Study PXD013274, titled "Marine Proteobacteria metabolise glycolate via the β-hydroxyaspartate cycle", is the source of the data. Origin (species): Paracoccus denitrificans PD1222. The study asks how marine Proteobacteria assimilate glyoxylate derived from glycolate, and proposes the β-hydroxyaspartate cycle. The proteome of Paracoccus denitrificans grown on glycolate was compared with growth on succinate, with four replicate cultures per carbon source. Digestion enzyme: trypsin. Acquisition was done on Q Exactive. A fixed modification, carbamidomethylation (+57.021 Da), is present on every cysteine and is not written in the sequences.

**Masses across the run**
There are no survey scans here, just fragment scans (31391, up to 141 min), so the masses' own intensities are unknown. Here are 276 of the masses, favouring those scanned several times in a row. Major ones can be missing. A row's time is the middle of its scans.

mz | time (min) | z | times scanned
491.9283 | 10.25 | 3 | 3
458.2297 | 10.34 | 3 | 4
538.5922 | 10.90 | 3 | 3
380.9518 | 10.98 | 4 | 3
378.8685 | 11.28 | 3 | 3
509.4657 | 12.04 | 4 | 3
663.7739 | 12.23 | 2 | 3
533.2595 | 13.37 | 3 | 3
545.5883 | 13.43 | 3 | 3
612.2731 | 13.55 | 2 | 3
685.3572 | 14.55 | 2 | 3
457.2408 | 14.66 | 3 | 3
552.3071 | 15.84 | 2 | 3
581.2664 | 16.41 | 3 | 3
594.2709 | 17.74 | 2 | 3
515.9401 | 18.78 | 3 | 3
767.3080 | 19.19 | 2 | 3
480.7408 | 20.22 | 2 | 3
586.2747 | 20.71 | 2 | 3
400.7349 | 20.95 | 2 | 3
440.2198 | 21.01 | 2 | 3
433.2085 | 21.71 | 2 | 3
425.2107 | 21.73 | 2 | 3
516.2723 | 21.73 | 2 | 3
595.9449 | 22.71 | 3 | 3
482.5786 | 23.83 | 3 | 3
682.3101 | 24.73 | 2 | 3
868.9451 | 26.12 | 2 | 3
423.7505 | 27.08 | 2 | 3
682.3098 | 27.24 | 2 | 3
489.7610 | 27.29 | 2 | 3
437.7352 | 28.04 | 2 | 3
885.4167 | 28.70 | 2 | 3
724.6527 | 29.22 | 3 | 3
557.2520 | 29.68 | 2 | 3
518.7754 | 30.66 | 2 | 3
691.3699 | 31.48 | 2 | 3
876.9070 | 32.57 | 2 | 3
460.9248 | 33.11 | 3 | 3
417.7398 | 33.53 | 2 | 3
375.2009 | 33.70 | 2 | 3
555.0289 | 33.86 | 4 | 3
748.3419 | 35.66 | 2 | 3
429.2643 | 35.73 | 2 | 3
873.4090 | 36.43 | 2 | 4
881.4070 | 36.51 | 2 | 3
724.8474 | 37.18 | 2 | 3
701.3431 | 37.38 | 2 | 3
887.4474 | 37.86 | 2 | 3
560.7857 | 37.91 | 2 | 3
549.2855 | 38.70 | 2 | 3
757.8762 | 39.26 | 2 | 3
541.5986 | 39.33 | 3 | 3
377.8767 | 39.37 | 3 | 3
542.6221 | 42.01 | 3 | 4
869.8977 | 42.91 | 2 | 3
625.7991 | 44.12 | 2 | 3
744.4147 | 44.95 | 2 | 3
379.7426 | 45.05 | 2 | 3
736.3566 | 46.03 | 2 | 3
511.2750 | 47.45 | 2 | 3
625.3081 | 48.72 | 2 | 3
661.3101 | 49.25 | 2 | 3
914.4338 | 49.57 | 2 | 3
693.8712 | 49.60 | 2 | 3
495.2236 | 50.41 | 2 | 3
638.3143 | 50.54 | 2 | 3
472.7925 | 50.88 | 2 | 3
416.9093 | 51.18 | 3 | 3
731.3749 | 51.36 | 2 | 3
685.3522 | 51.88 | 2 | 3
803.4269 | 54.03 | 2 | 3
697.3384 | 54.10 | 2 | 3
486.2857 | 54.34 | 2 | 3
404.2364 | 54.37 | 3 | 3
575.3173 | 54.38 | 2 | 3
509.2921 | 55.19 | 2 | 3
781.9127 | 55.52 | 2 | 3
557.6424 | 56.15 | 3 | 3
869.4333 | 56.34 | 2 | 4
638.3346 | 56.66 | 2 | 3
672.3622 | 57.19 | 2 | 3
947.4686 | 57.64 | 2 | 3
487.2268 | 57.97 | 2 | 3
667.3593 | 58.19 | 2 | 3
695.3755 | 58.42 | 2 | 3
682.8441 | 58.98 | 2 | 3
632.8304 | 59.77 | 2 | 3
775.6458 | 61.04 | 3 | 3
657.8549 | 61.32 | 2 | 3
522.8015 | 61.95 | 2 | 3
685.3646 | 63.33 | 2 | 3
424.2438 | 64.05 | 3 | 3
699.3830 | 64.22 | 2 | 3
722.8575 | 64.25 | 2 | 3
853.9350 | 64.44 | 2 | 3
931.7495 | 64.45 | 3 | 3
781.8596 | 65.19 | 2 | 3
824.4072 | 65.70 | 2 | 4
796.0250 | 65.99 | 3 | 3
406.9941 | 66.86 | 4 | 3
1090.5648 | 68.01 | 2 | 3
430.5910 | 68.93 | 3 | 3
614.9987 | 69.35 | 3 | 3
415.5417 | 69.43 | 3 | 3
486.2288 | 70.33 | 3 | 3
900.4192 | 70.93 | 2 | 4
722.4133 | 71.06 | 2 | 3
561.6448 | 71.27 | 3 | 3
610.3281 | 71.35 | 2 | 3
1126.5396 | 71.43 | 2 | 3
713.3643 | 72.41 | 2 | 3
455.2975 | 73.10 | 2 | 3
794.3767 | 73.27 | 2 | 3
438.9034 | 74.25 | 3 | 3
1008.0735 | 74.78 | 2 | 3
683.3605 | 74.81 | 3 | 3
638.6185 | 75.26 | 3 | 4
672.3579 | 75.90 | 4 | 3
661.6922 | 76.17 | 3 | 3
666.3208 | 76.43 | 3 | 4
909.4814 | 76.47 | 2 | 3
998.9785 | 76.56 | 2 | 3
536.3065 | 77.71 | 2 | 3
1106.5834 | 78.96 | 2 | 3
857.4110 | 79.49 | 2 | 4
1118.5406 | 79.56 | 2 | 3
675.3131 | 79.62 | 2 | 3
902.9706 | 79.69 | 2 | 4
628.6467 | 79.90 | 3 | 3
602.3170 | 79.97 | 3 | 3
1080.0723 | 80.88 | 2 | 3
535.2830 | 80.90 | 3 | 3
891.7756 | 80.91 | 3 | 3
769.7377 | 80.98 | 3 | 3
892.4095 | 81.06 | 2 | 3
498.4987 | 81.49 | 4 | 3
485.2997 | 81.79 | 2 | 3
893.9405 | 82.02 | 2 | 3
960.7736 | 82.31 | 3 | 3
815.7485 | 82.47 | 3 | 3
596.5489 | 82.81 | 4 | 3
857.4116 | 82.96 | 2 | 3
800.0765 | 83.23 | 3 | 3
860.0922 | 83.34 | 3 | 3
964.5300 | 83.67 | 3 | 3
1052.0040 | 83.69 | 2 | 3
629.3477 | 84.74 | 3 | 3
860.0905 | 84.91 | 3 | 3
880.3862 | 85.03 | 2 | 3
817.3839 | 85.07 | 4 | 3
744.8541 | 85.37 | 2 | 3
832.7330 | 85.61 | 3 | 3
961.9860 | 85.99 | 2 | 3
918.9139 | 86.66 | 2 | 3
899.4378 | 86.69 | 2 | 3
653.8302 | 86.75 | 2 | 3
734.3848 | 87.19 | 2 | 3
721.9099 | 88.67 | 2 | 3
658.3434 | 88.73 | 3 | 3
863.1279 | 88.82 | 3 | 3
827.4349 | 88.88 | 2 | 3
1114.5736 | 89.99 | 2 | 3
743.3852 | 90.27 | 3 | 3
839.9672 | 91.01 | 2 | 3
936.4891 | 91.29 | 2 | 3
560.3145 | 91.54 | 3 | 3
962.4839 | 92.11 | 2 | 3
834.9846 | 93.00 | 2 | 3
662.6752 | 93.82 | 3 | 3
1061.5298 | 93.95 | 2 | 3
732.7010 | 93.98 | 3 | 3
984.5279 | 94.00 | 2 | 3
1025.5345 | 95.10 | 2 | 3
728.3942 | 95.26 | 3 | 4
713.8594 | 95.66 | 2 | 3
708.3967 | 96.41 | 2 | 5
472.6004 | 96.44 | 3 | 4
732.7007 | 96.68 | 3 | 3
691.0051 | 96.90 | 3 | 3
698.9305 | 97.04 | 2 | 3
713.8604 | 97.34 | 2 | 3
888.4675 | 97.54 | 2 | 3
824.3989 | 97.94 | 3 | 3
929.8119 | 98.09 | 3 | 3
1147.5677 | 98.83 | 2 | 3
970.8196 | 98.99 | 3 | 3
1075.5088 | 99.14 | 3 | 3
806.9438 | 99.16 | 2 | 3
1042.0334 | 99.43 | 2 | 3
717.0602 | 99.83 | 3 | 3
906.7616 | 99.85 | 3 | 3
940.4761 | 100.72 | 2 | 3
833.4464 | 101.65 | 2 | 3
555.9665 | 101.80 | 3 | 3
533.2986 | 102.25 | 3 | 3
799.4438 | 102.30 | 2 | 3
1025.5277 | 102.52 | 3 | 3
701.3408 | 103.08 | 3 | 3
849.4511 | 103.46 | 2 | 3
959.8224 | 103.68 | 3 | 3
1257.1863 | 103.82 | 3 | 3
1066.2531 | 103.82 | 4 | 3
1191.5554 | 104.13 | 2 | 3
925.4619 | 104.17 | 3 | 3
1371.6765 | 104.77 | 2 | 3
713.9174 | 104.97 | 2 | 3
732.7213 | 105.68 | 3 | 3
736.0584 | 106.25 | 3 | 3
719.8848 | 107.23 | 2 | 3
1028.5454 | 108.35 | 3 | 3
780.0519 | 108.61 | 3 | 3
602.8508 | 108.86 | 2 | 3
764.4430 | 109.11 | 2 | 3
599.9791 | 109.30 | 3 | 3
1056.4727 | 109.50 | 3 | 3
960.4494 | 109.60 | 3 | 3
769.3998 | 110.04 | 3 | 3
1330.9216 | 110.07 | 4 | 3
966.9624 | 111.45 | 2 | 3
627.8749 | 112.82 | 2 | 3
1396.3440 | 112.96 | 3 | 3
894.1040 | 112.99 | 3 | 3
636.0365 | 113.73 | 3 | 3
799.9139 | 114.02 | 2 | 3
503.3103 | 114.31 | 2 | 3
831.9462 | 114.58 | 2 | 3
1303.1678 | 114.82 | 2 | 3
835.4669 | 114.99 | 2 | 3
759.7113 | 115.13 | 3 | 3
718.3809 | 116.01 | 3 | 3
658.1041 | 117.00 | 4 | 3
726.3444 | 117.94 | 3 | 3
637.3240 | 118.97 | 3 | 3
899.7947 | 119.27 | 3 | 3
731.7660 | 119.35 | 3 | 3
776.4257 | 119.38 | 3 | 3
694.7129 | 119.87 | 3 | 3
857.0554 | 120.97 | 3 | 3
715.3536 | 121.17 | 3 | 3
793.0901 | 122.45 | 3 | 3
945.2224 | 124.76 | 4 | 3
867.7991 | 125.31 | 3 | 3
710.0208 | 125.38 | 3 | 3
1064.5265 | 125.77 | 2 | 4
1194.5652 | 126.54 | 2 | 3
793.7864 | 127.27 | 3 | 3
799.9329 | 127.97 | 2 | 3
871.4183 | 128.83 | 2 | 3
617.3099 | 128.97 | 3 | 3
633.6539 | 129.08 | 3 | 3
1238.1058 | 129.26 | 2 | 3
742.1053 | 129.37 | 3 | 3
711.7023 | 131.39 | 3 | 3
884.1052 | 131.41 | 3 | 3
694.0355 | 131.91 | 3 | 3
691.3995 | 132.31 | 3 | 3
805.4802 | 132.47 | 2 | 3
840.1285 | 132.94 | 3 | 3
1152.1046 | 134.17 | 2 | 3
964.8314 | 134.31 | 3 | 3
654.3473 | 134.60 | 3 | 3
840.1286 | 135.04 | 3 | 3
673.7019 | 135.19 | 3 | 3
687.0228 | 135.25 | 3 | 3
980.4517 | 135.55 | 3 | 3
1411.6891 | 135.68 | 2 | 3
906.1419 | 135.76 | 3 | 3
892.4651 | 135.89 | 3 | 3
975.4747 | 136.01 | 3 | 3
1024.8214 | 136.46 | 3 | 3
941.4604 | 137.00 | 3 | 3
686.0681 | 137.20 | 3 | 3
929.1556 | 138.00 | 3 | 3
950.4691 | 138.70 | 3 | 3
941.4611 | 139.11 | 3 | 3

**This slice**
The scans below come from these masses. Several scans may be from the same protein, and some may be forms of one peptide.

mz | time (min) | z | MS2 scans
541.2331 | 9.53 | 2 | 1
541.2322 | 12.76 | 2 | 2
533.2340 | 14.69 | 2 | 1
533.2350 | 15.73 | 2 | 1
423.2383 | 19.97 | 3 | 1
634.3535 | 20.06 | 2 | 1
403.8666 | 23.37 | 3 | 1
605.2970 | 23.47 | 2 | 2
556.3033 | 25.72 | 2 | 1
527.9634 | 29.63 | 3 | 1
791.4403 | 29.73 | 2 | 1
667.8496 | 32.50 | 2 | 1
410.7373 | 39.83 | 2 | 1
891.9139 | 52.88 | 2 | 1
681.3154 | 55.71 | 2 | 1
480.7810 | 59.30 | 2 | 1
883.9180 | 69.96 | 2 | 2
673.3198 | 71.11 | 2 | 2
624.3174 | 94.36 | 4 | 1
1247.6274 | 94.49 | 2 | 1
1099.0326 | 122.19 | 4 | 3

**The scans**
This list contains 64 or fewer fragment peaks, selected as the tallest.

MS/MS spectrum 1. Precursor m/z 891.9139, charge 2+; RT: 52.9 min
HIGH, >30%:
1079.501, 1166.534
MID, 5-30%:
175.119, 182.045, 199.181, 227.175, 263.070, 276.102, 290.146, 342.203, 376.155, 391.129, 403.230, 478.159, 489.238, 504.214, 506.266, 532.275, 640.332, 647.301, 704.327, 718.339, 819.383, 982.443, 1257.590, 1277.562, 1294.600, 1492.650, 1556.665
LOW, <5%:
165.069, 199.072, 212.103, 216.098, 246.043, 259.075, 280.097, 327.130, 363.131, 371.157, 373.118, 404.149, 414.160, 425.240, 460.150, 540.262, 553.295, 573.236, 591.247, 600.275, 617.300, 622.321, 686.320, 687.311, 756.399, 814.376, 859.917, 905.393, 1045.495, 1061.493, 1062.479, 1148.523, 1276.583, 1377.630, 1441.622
First choice: LLDM[Oxidation]QSPYTADEIDR
Conf.: 99%
Not ruled out: none
Source protein: Branched-chain-amino-acid aminotransferase (ilvE, A1B595)
Peaks accounted for:
mz,ion
175.119,y1
199.181,a2
216.098,QS internal
227.175,b2
263.070,DM[Oxidation] internal
276.102,M[Oxidation]Q internal
290.146,y2
342.203,b3
363.131,M[Oxidation]QS internal
376.155,LDM[Oxidation] internal
391.129,DM[Oxidation]Q internal
403.230,y3
425.240,b4-CH4SO
478.159,DM[Oxidation]QS internal
489.238,b4
504.214,LDM[Oxidation]Q internal
532.275,y4
540.262,y9 2+
553.295,b5-CH4SO
600.275,b5-NH3
617.300,b5
640.332,b6-CH4SO
647.301,y5
686.320,b6-H2O
687.311,b6-NH3
704.327,b6
718.339,y6
819.383,y7
859.917,precursor-CH4SO 2+
982.443,y8
1061.493,y9-H2O
1062.479,y9-NH3
1079.501,y9
1148.523,y10-H2O
1166.534,y10
1276.583,y11-H2O
1277.562,y11-NH3
1294.600,y11
1377.630,y12-CH4SO
1441.622,y12
1492.650,y13-CH4SO
1556.665,y13

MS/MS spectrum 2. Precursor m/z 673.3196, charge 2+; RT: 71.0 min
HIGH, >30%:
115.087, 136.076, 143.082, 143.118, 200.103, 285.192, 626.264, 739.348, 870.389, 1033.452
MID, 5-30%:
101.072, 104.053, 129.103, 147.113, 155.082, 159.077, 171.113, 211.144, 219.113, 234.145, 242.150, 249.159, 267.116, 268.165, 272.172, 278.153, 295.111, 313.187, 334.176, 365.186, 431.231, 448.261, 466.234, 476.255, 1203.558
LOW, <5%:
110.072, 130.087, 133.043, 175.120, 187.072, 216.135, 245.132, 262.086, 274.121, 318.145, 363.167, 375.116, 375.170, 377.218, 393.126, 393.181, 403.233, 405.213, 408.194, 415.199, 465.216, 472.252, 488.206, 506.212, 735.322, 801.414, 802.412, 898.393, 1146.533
First choice: AAGLYMICTMSK
Conf.: 99%
Not ruled out: none
Source protein: Branched-chain-amino-acid aminotransferase (ilvE, A1B595)
Peaks accounted for:
mz,ion
104.053,imm. M
115.087,a2
129.103,y1-H2O
130.087,y1-NH3
133.043,imm. C(cam)
136.076,imm. Y
143.082,b2
143.118,GL-CO internal
147.113,y1
171.113,GL internal
200.103,b3
216.135,y2-H2O
234.145,y2
242.150,AGL internal
245.132,MI internal
262.086,CT internal
267.116,YM-CO internal
274.121,IC internal
285.192,a4
295.111,YM internal
313.187,b4
334.176,GLY internal
365.186,y3
375.116,CTM-H2O internal
375.170,ICT internal
393.126,CTM internal
405.213,AGLY internal
408.194,LYM internal
465.216,GLYM internal
466.234,y4
476.255,b5
506.212,MICT internal
626.264,y5
739.348,y6
870.389,y7
1033.452,y8
1146.533,y9
1203.558,y10

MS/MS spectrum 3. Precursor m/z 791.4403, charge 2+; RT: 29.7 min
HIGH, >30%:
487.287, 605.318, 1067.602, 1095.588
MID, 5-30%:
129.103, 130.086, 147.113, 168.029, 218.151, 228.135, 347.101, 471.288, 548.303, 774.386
First choice: WKRPSPETIPTAAK
Conf.: 90%
Not ruled out: none
Source protein: Branched-chain-amino-acid aminotransferase (ilvE, A1B595)
Peaks accounted for:
mz,ion
129.103,y1-H2O
130.086,y1-NH3
147.113,y1
218.151,y2
471.288,b3
487.287,y5
548.303,b9 2+
1067.602,a9
1095.588,b9

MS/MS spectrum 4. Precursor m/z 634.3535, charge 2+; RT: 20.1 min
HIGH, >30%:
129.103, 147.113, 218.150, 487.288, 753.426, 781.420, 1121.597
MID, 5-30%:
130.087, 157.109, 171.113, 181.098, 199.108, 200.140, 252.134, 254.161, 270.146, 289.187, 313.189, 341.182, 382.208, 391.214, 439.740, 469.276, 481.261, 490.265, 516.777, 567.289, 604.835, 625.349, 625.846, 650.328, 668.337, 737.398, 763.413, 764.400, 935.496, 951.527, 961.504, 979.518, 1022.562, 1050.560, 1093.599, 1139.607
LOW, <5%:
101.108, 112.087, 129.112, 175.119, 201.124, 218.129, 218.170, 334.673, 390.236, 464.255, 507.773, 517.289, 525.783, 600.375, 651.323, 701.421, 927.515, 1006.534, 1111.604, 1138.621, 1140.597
Against scan 3, the neutral mass is about 314.17 Da lighter. Recurring here: scan 3's y1, y2 and y5. Moved by the same mass, divided by the ion's charge: that scan's b9 to 781.420 (b7 here), b9 2+ to 391.214 (b7 2+ here).
First choice: RPSPETIPTAAK
Conf.: 99%
Not ruled out: none
Source protein: Branched-chain-amino-acid aminotransferase (ilvE, A1B595)
Peaks accounted for:
mz,ion
101.108,imm. K
112.087,imm. R-NH3
129.103,y1-H2O
129.112,a1
130.087,y1-NH3
147.113,y1
171.113,PT-CO internal
181.098,PT-H2O internal
199.108,PT internal
200.140,y2-H2O
201.124,y2-NH3
218.150,y2
252.134,PTA-H2O internal
254.161,b2
270.146,PTA internal
289.187,y3
334.673,b6 2+
341.182,PTAA internal
382.208,b7-H2O 2+
390.236,y4
391.214,b7 2+
439.740,b8 2+
469.276,y5-H2O
481.261,b9-H2O 2+
487.288,y5
490.265,b9 2+
507.773,y10 2+
516.777,b10-H2O 2+
525.783,b10 2+
567.289,b5
600.375,y6
625.349,precursor-H2O 2+
625.846,precursor-NH3 2+
650.328,b6-H2O
668.337,b6
701.421,y7
753.426,a7
763.413,b7-H2O
764.400,b7-NH3
781.420,b7
927.515,y9
951.527,a9
961.504,b9-H2O
979.518,b9
1022.562,a10
1050.560,b10
1093.599,y11-H2O
1111.604,y11
1121.597,b11

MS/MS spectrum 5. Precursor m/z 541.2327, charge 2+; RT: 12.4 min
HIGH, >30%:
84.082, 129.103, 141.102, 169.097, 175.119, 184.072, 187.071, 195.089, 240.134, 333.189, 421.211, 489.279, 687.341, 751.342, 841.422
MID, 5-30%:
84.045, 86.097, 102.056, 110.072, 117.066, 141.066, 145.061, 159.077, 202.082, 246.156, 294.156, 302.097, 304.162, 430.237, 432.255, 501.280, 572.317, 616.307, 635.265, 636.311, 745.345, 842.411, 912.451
First choice: GSGEDM[Oxidation]GVSAR
Conf.: 99%
Not ruled out: none
Source protein: Branched-chain-amino-acid aminotransferase (ilvE, A1B595)
Peaks accounted for:
mz,ion
84.045,imm. E-H2O
102.056,imm. E
117.066,a2
145.061,b2
175.119,y1
184.072,b3-H2O
202.082,b3
246.156,y2
302.097,GED internal
333.189,y3
432.255,y4
489.279,y5
572.317,y6-CH4SO
636.311,y6
687.341,y7-CH4SO
751.342,y7

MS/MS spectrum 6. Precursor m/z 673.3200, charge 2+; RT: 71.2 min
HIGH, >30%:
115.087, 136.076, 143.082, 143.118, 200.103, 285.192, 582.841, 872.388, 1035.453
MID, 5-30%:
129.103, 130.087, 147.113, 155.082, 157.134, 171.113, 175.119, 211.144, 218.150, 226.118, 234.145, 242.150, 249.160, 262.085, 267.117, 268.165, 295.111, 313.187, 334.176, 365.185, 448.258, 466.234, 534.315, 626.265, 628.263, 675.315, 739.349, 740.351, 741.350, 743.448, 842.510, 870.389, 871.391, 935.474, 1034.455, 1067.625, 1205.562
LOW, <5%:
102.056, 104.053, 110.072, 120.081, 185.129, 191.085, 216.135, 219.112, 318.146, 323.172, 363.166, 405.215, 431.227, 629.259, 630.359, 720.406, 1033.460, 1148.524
Same precursor as scan 2 and at about the same time. Recurring here: that scan's y1, y2, y3, y4, y5, y6, y7 and y8.
First choice: AAGLYMICTMSK
Conf.: 99%
Not ruled out: none
Source protein: Branched-chain-amino-acid aminotransferase (ilvE, A1B595)
Peaks accounted for:
mz,ion
104.053,imm. M
115.087,a2
129.103,y1-H2O
130.087,y1-NH3
136.076,imm. Y
143.082,b2
147.113,y1
200.103,b3
216.135,y2-H2O
234.145,y2
242.150,AGL internal
285.192,a4
313.187,b4
334.176,GLY internal
365.185,y3
405.215,AGLY internal
466.234,y4
626.265,y5
739.349,y6
870.389,y7
1033.460,y8

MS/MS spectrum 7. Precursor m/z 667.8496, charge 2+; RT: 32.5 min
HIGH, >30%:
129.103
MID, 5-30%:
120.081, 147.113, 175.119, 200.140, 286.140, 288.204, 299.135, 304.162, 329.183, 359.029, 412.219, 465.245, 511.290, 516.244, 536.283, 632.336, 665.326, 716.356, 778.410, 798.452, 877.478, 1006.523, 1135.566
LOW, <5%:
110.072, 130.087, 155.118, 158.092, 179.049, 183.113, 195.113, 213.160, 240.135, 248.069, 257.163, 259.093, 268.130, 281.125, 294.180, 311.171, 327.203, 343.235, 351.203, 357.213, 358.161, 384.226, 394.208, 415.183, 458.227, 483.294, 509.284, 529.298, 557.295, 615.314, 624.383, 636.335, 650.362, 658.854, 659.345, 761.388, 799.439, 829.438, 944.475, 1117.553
First choice: AKEEVLEANGFK
Conf.: 99%
Not ruled out: none
Source protein: Branched-chain-amino-acid aminotransferase (ilvE, A1B595)
Peaks accounted for:
mz,ion
120.081,imm. F
129.103,y1-H2O
130.087,y1-NH3
147.113,y1
183.113,b2-NH3
200.140,b2
213.160,VL internal
259.093,EE internal
294.180,y2
311.171,b3-H2O
329.183,b3
351.203,y3
358.161,EEV internal
458.227,b4
465.245,y4
529.298,a5
536.283,y5
557.295,b5
632.336,y11 2+
659.345,precursor-NH3 2+
665.326,y6
761.388,y7-NH3
778.410,y7
877.478,y8
1006.523,y9
1117.553,y10-H2O
1135.566,y10

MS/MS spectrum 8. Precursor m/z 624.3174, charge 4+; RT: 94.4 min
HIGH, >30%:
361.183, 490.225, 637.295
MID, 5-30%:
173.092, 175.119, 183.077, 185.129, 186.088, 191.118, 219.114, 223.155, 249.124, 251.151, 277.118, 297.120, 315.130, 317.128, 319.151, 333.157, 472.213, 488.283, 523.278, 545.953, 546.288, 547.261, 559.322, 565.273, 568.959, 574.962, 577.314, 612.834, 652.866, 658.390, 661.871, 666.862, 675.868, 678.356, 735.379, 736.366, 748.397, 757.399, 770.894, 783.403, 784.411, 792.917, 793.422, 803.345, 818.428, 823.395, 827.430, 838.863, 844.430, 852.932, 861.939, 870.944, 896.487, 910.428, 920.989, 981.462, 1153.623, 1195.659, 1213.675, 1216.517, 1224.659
First choice: EANIHILTHALHYASSVFEGER
Conf.: 99%
Not ruled out: none
Source protein: Branched-chain-amino-acid aminotransferase (ilvE, A1B595)
Peaks accounted for:
mz,ion
173.092,a2
175.119,y1
183.077,b2-H2O
186.088,AN internal
223.155,IH-CO internal
249.124,FE-CO internal
251.151,IH internal
277.118,FE internal
297.120,b3-H2O
315.130,b3
319.151,y5 2+
361.183,y3
472.213,y4-H2O
490.225,y4
547.261,b5-H2O
565.273,b5
637.295,y5
666.862,b12-H2O 2+
675.868,b12 2+
678.356,b6
736.366,y6
748.397,b13-H2O 2+
757.399,b13 2+
784.411,b14-NH3 2+
792.917,b14 2+
793.422,b14 2+ iso1
823.395,y7
827.430,b15-H2O 2+
870.944,b16-H2O 2+
910.428,y8
981.462,y9
1195.659,b11-H2O
1213.675,b11
Probably co-isolated: ALFANMAGSLIEHEQIK [z=3] - b2 185.129, y6 783.403, y7 896.487, y10 1153.623, y11 1224.659

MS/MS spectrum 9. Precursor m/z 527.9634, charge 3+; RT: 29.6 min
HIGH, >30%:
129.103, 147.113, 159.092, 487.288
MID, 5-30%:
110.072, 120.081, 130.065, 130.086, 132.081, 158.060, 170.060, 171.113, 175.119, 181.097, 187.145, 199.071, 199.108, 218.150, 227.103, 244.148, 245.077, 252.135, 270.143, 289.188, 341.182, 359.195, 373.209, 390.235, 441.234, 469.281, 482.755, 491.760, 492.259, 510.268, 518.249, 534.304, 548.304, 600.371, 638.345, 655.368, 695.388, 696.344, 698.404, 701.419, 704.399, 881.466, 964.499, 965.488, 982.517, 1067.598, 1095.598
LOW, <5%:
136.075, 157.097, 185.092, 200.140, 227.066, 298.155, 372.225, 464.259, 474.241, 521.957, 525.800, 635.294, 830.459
The same neutral mass as scan 3, at another charge and at about the same time. The peaks in common include that scan's b9, b9 2+, y1, y2 and y5.
First choice: WKRPSPETIPTAAK
Conf.: 99%
Not ruled out: none
Source protein: Branched-chain-amino-acid aminotransferase (ilvE, A1B595)
Peaks accounted for:
mz,ion
129.103,y1-H2O
130.086,y1-NH3
147.113,y1
157.097,PS-CO internal
159.092,imm. W
171.113,PT-CO internal
181.097,PT-H2O internal
185.092,PS internal
199.108,PT internal
200.140,y2-H2O
218.150,y2
227.103,PE internal
244.148,y5 2+
252.135,PTA-H2O internal
270.143,PTA internal
289.188,y3
298.155,b2-NH3
341.182,PTAA internal
372.225,y4-H2O
373.209,y4-NH3
390.235,y4
441.234,b7 2+
464.259,y9 2+
469.281,y5-H2O
482.755,b8-H2O 2+
487.288,y5
491.760,b8 2+
492.259,b8 2+ iso1
521.957,precursor-H2O 3+
548.304,b9 2+
600.371,y6
638.345,b5-NH3
655.368,b5
698.404,y13 2+
701.419,y7
830.459,y8
881.466,b7
964.499,b8-H2O
965.488,b8-NH3
982.517,b8
1067.598,a9
1095.598,b9

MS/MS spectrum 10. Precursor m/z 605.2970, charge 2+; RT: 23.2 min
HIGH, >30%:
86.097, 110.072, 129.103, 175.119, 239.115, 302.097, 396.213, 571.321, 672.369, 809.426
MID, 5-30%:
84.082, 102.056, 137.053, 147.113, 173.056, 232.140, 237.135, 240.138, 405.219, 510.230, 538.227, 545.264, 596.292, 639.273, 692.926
First choice: DGEVHTPLADR
Conf.: 99%
Not ruled out: none
Source protein: Branched-chain-amino-acid aminotransferase (ilvE, A1B595)
Peaks accounted for:
mz,ion
86.097,imm. L/I
102.056,imm. E
110.072,imm. H
173.056,b2
175.119,y1
237.135,VH internal
239.115,HT internal
302.097,b3
396.213,y7-H2O 2+
405.219,y7 2+
510.230,a5
538.227,b5
571.321,y5
596.292,precursor-H2O 2+
639.273,b6
672.369,y6
809.426,y7

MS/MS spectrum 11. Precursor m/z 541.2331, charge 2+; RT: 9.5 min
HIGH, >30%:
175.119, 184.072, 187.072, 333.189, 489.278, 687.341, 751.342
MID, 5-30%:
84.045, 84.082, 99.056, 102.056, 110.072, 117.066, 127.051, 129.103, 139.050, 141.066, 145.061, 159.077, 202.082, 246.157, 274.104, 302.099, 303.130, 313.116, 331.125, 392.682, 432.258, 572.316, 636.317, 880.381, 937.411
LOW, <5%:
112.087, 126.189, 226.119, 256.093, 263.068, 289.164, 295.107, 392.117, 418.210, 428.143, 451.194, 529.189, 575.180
The same precursor as scan 5, but 3 min earlier. Shared peaks include that scan's b3, y1, y2, y3, y4, y5, y6 and y7.
First choice: GSGEDM[Oxidation]GVSAR
Conf.: 99%
Not ruled out: none
Source protein: Branched-chain-amino-acid aminotransferase (ilvE, A1B595)
Peaks accounted for:
mz,ion
84.045,imm. E-H2O
102.056,imm. E
112.087,imm. R-NH3
117.066,a2
127.051,b2-H2O
141.066,SA-H2O internal
145.061,b2
159.077,SA internal
175.119,y1
184.072,b3-H2O
187.072,GE internal
202.082,b3
246.157,y2
256.093,SGE-H2O internal
263.068,DM[Oxidation] internal
274.104,SGE internal
302.099,GED internal
303.130,a4
313.116,b4-H2O
331.125,b4
333.189,y3
428.143,b5-H2O
432.258,y4
489.278,y5
529.189,b6-CH4SO
572.316,y6-CH4SO
575.180,b6-H2O
636.317,y6
687.341,y7-CH4SO
751.342,y7
880.381,y8
937.411,y9

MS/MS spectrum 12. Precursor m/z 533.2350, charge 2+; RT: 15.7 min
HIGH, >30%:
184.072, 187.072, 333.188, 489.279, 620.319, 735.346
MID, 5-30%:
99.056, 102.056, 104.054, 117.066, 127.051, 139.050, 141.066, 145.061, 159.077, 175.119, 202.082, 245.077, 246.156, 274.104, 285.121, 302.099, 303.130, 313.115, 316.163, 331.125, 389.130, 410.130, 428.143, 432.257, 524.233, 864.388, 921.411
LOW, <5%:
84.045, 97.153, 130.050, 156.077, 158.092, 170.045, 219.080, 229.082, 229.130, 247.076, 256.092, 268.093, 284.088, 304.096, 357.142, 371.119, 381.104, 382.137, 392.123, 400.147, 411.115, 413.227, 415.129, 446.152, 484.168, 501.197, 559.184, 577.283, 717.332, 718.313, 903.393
Relative to scan 5, this peptide measures about 16.00 Da lighter. The peaks in common include scan 5's b2, b3, y1, y2, y3, y4 and y5. Shifted by that mass: scan 5's y6 to 620.319, y7 to 735.346.
First choice: GSGEDMGVSAR
Conf.: 99%
Not ruled out: none
Source protein: Branched-chain-amino-acid aminotransferase (ilvE, A1B595)
Peaks accounted for:
mz,ion
84.045,imm. E-H2O
102.056,imm. E
104.054,imm. M
117.066,a2
127.051,b2-H2O
141.066,SA-H2O internal
145.061,b2
158.092,y1-NH3
159.077,SA internal
175.119,y1
184.072,b3-H2O
187.072,GE internal
202.082,b3
219.080,DM-CO internal
229.130,y2-NH3
245.077,ED internal
246.156,y2
247.076,DM internal
256.092,SGE-H2O internal
274.104,SGE internal
284.088,GED-H2O internal
302.099,GED internal
303.130,a4
304.096,DMG internal
313.115,b4-H2O
316.163,y3-NH3
331.125,b4
333.188,y3
389.130,SGED internal
428.143,b5-H2O
432.257,y4
446.152,b5
489.279,y5
524.233,precursor-H2O 2+
559.184,b6-H2O
620.319,y6
717.332,y7-H2O
718.313,y7-NH3
735.346,y7
864.388,y8
903.393,y9-H2O
921.411,y9

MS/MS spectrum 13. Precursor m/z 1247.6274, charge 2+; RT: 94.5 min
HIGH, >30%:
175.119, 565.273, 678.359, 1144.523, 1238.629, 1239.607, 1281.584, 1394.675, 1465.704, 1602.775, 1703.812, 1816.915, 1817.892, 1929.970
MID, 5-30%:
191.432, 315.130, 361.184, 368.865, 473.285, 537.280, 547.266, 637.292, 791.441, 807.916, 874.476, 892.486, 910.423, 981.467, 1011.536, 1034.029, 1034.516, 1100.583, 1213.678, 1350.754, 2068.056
The same neutral mass as scan 8, in a different charge state and at about the same time. Shared peaks include scan 8's b5, b6, b11, y1, y3, y5, y8 and y9.
First choice: EANIHILTHALHYASSVFEGER
Conf.: 99%
Not ruled out: none
Source protein: Branched-chain-amino-acid aminotransferase (ilvE, A1B595)
Peaks accounted for:
mz,ion
175.119,y1
315.130,b3
361.184,y3
537.280,a5
547.266,b5-H2O
565.273,b5
637.292,y5
678.359,b6
791.441,b7
874.476,b8-H2O
892.486,b8
910.423,y8
981.467,y9
1011.536,b9-H2O
1034.029,y18 2+
1100.583,b10
1144.523,y10
1213.678,b11
1238.629,precursor-H2O 2+
1281.584,y11
1394.675,y12
1465.704,y13
1602.775,y14
1703.812,y15
1816.915,y16
1929.970,y17

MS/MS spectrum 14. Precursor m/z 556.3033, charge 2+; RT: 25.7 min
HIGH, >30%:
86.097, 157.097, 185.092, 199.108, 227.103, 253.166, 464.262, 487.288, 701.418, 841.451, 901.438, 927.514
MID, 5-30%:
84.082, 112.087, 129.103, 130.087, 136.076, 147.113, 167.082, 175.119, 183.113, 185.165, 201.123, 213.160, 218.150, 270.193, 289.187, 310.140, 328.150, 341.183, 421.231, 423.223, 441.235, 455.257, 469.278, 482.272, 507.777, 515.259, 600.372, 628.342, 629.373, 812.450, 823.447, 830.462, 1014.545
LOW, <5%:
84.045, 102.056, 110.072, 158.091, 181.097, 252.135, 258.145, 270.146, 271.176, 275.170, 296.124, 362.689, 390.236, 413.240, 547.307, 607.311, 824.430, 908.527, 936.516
Against scan 4, the neutral mass is about 156.10 Da lighter. Shared peaks include scan 4's y2, y3, y4, y5, y6, y7, y9 and y10 2+.
First choice: PSPETIPTAAK
Conf.: 99%
Not ruled out: none
Source protein: Branched-chain-amino-acid aminotransferase (ilvE, A1B595)
Peaks accounted for:
mz,ion
84.045,imm. E-H2O
84.082,imm. K-NH3
86.097,imm. L/I
102.056,imm. E
129.103,y1-H2O
130.087,y1-NH3
147.113,y1
157.097,a2
167.082,b2-H2O
181.097,PT-H2O internal
185.092,b2
199.108,PT internal
201.123,y2-NH3
218.150,y2
227.103,PE internal
252.135,PTA-H2O internal
270.146,PTA internal
271.176,y3-H2O
289.187,y3
310.140,PET-H2O internal
328.150,PET internal
341.183,PTAA internal
390.236,y4
413.240,TIPT internal
441.235,PETI internal
455.257,y9-H2O 2+
464.262,y9 2+
469.278,y5-H2O
487.288,y5
507.777,y10 2+
600.372,y6
607.311,b6-H2O
701.418,y7
812.450,y8-H2O
830.462,y8
927.514,y9
1014.545,y10

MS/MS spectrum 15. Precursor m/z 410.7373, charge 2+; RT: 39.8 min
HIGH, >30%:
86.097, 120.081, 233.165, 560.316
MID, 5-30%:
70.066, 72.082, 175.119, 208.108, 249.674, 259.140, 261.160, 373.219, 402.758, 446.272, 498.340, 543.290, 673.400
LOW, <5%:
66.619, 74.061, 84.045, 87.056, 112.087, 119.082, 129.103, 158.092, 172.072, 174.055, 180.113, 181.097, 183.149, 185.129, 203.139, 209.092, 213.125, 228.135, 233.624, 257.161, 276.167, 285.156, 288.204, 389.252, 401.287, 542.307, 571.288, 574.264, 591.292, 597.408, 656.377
First choice: FLNGITR
Conf.: 99%
Not ruled out: none
Source protein: Branched-chain-amino-acid aminotransferase (ilvE, A1B595)
Peaks accounted for:
mz,ion
74.061,imm. T
86.097,imm. L/I
87.056,imm. N
112.087,imm. R-NH3
120.081,imm. F
158.092,y1-NH3
172.072,NG internal
175.119,y1
228.135,LN internal
233.165,a2
259.140,y2-NH3
261.160,b2
276.167,y2
285.156,LNG internal
389.252,y3
446.272,y4
542.307,y5-H2O
543.290,y5-NH3
560.316,y5
656.377,y6-NH3
673.400,y6

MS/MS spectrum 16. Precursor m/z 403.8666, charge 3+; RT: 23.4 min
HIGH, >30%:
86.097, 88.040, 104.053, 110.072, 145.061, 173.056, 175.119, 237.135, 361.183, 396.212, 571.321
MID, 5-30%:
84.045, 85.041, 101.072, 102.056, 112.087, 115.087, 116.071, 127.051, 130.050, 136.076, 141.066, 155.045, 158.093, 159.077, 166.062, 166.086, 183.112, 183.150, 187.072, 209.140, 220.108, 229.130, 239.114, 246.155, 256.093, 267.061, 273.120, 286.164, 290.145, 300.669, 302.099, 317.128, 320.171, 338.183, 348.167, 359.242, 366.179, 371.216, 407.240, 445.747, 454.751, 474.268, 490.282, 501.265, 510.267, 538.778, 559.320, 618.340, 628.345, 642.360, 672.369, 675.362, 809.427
Same neutral mass as scan 10, in a different charge state and at about the same time. Shared peaks include that scan's b2, b3, y1, y5, y6 and y7.
First choice: DGEVHTPLADR
Conf.: 99%
Not ruled out: none
Source protein: Branched-chain-amino-acid aminotransferase (ilvE, A1B595)
Peaks accounted for:
mz,ion
84.045,imm. E-H2O
86.097,imm. L/I
88.040,a1
102.056,imm. E
110.072,imm. H
112.087,imm. R-NH3
145.061,a2
155.045,b2-H2O
158.093,y1-NH3
159.077,GE-CO internal
173.056,b2
175.119,y1
187.072,GE internal
209.140,VH-CO internal
237.135,VH internal
239.114,HT internal
273.120,y2-NH3
286.164,y5 2+
290.145,y2
302.099,b3
320.171,VHT-H2O internal
338.183,VHT internal
348.167,EVH-H2O internal
361.183,y3
366.179,EVH internal
396.212,y7-H2O 2+
445.747,y8-H2O 2+
454.751,y8 2+
474.268,y4
510.267,y9-H2O 2+
538.778,y10-H2O 2+
571.321,y5
672.369,y6
809.427,y7

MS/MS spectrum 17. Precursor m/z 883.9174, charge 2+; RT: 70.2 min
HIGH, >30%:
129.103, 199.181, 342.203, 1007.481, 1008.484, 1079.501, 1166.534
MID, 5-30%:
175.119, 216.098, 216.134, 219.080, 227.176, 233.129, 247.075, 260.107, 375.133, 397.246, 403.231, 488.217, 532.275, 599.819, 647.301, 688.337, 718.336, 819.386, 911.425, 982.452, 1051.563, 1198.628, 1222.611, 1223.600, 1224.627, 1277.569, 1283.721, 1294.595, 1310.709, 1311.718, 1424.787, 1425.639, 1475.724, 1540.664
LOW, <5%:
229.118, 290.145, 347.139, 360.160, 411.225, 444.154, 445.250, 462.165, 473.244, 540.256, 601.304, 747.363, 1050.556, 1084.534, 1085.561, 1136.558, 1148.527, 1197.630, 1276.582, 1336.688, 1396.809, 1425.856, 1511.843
Compared with scan 1, the neutral mass is about 15.99 Da lighter. The peaks in common include scan 1's y5, y6, y7, y8, y9, y9 2+, y10 and y11. Moved by the same mass: that scan's b4 to 473.244, b5 to 601.304, b6 to 688.337, y12 to 1425.639, y13 to 1540.664.
First choice: LLDMQSPYTADEIDR
Conf.: 99%
Not ruled out: none
Source protein: Branched-chain-amino-acid aminotransferase (ilvE, A1B595)
Peaks accounted for:
mz,ion
175.119,y1
199.181,a2
216.098,QS internal
219.080,DM-CO internal
227.176,b2
229.118,LD internal
247.075,DM internal
260.107,MQ internal
290.145,y2
342.203,b3
347.139,MQS internal
360.160,LDM internal
375.133,DMQ internal
403.231,y3
445.250,a4
462.165,DMQS internal
473.244,b4
488.217,LDMQ internal
532.275,y4
540.256,y9 2+
601.304,b5
647.301,y5
688.337,b6
718.336,y6
819.386,y7
982.452,y8
1079.501,y9
1148.527,y10-H2O
1166.534,y10
1276.582,y11-H2O
1277.569,y11-NH3
1294.595,y11
1425.639,y12
1540.664,y13
Probably co-isolated: LLTGDRPEPAFLISKPYSEEQVR [z=3] - y6 747.363, y8 1007.481, b10 1050.556, b11 1197.630, y10 1222.611, b12 1310.709

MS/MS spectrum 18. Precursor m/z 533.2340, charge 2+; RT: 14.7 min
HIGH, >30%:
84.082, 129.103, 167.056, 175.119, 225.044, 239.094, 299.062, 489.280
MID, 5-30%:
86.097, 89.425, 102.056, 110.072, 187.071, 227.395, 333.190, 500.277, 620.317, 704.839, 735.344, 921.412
Same precursor as scan 12. The peaks in common include that scan's y1, y3, y5, y6, y7 and y9.
First choice: GSGEDMGVSAR
Conf.: 99%
Not ruled out: none
Source protein: Branched-chain-amino-acid aminotransferase (ilvE, A1B595)
Peaks accounted for:
mz,ion
102.056,imm. E
175.119,y1
333.190,y3
489.280,y5
620.317,y6
735.344,y7
921.412,y9

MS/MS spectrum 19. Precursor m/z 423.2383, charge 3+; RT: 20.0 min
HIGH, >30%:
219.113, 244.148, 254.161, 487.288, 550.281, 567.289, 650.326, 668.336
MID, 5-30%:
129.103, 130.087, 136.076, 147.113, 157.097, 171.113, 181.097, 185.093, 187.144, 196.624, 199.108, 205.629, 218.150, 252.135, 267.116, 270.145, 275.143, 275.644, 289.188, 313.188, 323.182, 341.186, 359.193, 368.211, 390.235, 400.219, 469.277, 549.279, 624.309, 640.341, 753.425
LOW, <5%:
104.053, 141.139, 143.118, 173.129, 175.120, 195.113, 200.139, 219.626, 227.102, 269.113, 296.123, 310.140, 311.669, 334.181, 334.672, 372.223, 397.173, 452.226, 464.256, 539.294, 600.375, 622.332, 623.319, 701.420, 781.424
The same neutral mass as scan 4, at another charge and at about the same time. Recurring here: scan 4's b7, y1, y2, y3, y4, y5, y6 and y7.
First choice: RPSPETIPTAAK
Conf.: 99%
Not ruled out: none
Source protein: Branched-chain-amino-acid aminotransferase (ilvE, A1B595)
Peaks accounted for:
mz,ion
129.103,y1-H2O
130.087,y1-NH3
147.113,y1
157.097,PS-CO internal
171.113,PT-CO internal
181.097,PT-H2O internal
185.093,PS internal
199.108,PT internal
200.139,y2-H2O
218.150,y2
219.626,b4 2+
227.102,PE internal
244.148,y5 2+
252.135,PTA-H2O internal
254.161,b2
270.145,PTA internal
275.143,b5-H2O 2+
289.188,y3
323.182,b3-H2O
334.672,b6 2+
372.223,y4-H2O
390.235,y4
469.277,y5-H2O
487.288,y5
539.294,a5
549.279,b5-H2O
567.289,b5
600.375,y6
640.341,a6
650.326,b6-H2O
668.336,b6
701.420,y7
753.425,a7
781.424,b7

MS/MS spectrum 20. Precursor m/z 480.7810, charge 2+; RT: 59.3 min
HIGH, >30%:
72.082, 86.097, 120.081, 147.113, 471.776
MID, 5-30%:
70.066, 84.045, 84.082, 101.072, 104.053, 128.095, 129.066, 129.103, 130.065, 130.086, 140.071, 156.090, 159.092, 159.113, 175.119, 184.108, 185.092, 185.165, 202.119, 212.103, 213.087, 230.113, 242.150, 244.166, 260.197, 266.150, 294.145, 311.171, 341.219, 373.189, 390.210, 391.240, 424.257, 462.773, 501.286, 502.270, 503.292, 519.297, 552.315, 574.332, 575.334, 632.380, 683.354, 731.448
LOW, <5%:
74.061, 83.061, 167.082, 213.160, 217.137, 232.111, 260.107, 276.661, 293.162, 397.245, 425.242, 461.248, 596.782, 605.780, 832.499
First choice: QTVIQMLK
Conf.: 99%
Not ruled out: none
Source protein: Branched-chain-amino-acid aminotransferase (ilvE, A1B595)
Peaks accounted for:
mz,ion
72.082,imm. V
74.061,imm. T
84.045,imm. Q-NH3
84.082,imm. K-NH3
86.097,imm. L/I
101.072,a1
104.053,imm. M
129.103,y1-H2O
130.086,y1-NH3
147.113,y1
185.165,VI-CO internal
202.119,a2
212.103,b2-H2O
213.087,b2-NH3
213.160,VI internal
230.113,b2
232.111,QM-CO internal
242.150,IQ internal
260.107,QM internal
260.197,y2
311.171,b3-H2O
341.219,VIQ internal
373.189,IQM internal
391.240,y3
424.257,b4-H2O
425.242,b4-NH3
471.776,precursor-H2O 2+
501.286,y4-H2O
502.270,y4-NH3
519.297,y4
552.315,b5-H2O
632.380,y5
683.354,b6-H2O
731.448,y6
832.499,y7

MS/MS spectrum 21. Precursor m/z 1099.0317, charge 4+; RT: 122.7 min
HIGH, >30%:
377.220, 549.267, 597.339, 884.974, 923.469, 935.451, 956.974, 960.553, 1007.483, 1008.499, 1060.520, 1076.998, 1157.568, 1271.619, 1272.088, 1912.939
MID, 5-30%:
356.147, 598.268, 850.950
First choice: IKPEELESFQECFLTGTAAEVTPVGQIGDWHFQVGDTTR
Conf.: 60%
Not ruled out: none
Source protein: Branched-chain-amino-acid aminotransferase (ilvE, A1B595), if the peptide is right
Peaks accounted for:
mz,ion
356.147,PEE internal
377.220,y3
549.267,y5
597.339,b5
923.469,y8
956.974,y17 2+
1007.483,y18 2+
1060.520,y9
1157.568,b31 3+
1271.619,y24 2+
1912.939,y17

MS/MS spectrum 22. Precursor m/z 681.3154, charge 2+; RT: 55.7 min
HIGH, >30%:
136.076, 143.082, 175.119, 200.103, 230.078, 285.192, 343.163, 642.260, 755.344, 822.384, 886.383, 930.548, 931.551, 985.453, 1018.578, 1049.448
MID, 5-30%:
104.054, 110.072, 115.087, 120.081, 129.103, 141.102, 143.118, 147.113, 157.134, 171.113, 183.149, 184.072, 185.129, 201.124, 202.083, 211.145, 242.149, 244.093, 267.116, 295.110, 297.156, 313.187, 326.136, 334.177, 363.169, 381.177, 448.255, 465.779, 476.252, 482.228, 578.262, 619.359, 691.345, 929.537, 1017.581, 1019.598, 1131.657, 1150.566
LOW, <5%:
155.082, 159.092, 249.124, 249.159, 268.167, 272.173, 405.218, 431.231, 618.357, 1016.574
Against scan 6, the neutral mass is about 15.99 Da heavier. The peaks in common include scan 6's b2, b3, b4 and y1. Moved by the same mass: scan 6's y3 to 381.177, y4 to 482.228, y5 to 642.260, y6 to 755.344, y7 to 886.383.
First choice: AAGLYMICTM[Oxidation]SK
Conf.: 99%
Not ruled out: none
Source protein: Branched-chain-amino-acid aminotransferase (ilvE, A1B595)
Peaks accounted for:
mz,ion
104.054,imm. M
115.087,a2
129.103,y1-H2O
136.076,imm. Y
143.082,b2
147.113,y1
200.103,b3
242.149,AGL internal
285.192,a4
313.187,b4
334.177,GLY internal
363.169,y3-H2O
381.177,y3
448.255,a5
476.252,b5
482.228,y4
578.262,y5-CH4SO
642.260,y5
691.345,y6-CH4SO
755.344,y6
822.384,y7-CH4SO
886.383,y7
985.453,y8-CH4SO
1049.448,y8
Probably co-isolated: NDLSPTLTTLQR [z=2] - y1 175.119, b2 230.078, b3 343.163, y5 618.357, y8 929.537, y9 1016.574

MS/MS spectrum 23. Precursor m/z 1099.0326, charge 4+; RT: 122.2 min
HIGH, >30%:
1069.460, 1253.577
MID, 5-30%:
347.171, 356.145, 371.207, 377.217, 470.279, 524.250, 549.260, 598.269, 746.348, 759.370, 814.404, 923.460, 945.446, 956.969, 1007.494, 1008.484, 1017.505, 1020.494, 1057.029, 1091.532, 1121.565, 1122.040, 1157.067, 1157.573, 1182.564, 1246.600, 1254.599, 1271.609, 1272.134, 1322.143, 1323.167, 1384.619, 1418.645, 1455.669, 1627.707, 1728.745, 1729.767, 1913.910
First choice: IKPEELESFQECFLTGTAAEVTPVGQIGDWHFQVGDTTR
Conf.: 90%
Not ruled out: none
Source protein: Branched-chain-amino-acid aminotransferase (ilvE, A1B595)
Peaks accounted for:
mz,ion
356.145,PEE internal
377.217,y3
549.260,y5
598.269,PEELE internal
759.370,y7-NH3
923.460,y8
956.969,y17 2+
1007.494,y18 2+
1057.029,y19 2+
1157.067,y21 2+
1157.573,b31 3+
1246.600,y10
1271.609,y24 2+
1322.143,y25 2+
1418.645,y12
1913.910,b34-H2O 2+
Probably co-isolated: LAWVTGDAMALPFADDSFDR [z=2] - b3 371.207, b4 470.279, y4 524.250, b9 945.446, y9 1069.460, y11 1253.577, y12 1384.619, y13 1455.669, y15 1627.707

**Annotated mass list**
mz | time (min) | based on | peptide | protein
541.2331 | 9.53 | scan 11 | GSGEDM[Oxidation]GVSAR | ilvE
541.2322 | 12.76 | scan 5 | GSGEDM[Oxidation]GVSAR | ilvE
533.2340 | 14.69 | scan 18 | GSGEDMGVSAR | ilvE
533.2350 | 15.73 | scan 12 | GSGEDMGVSAR | ilvE
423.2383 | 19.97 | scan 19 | RPSPETIPTAAK | ilvE
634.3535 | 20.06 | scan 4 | RPSPETIPTAAK | ilvE
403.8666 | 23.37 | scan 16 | DGEVHTPLADR | ilvE
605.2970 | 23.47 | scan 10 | DGEVHTPLADR | ilvE
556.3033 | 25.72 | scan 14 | PSPETIPTAAK | ilvE
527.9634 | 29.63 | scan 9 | WKRPSPETIPTAAK | ilvE
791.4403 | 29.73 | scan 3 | WKRPSPETIPTAAK | ilvE
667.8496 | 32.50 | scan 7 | AKEEVLEANGFK | ilvE
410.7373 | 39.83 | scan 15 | FLNGITR | ilvE
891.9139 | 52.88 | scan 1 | LLDM[Oxidation]QSPYTADEIDR | ilvE
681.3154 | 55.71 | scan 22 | AAGLYMICTM[Oxidation]SK | ilvE
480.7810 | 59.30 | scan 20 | QTVIQMLK | ilvE
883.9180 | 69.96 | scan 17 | LLDMQSPYTADEIDR | ilvE
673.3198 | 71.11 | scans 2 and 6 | AAGLYMICTMSK | ilvE
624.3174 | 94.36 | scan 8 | EANIHILTHALHYASSVFEGER | ilvE
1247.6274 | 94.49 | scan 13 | EANIHILTHALHYASSVFEGER | ilvE
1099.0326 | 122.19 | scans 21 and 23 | IKPEELESFQECFLTGTAAEVTPVGQIGDWHFQVGDTTR | ilvE

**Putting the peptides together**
- Scans 1, 2, 3, 4, 5, 6, 7, 8, 9, 10, 11, 12, 13, 14, 15, 16, 17, 18, 19, 20, 22 and 23: 12 peptides of Branched-chain-amino-acid aminotransferase (ilvE, A1B595). These scans cover residues 23-44, 66-92, 103-113, 145-170, 203-228 and 239-277 of its 289 residues. Scan 21 may belong here too.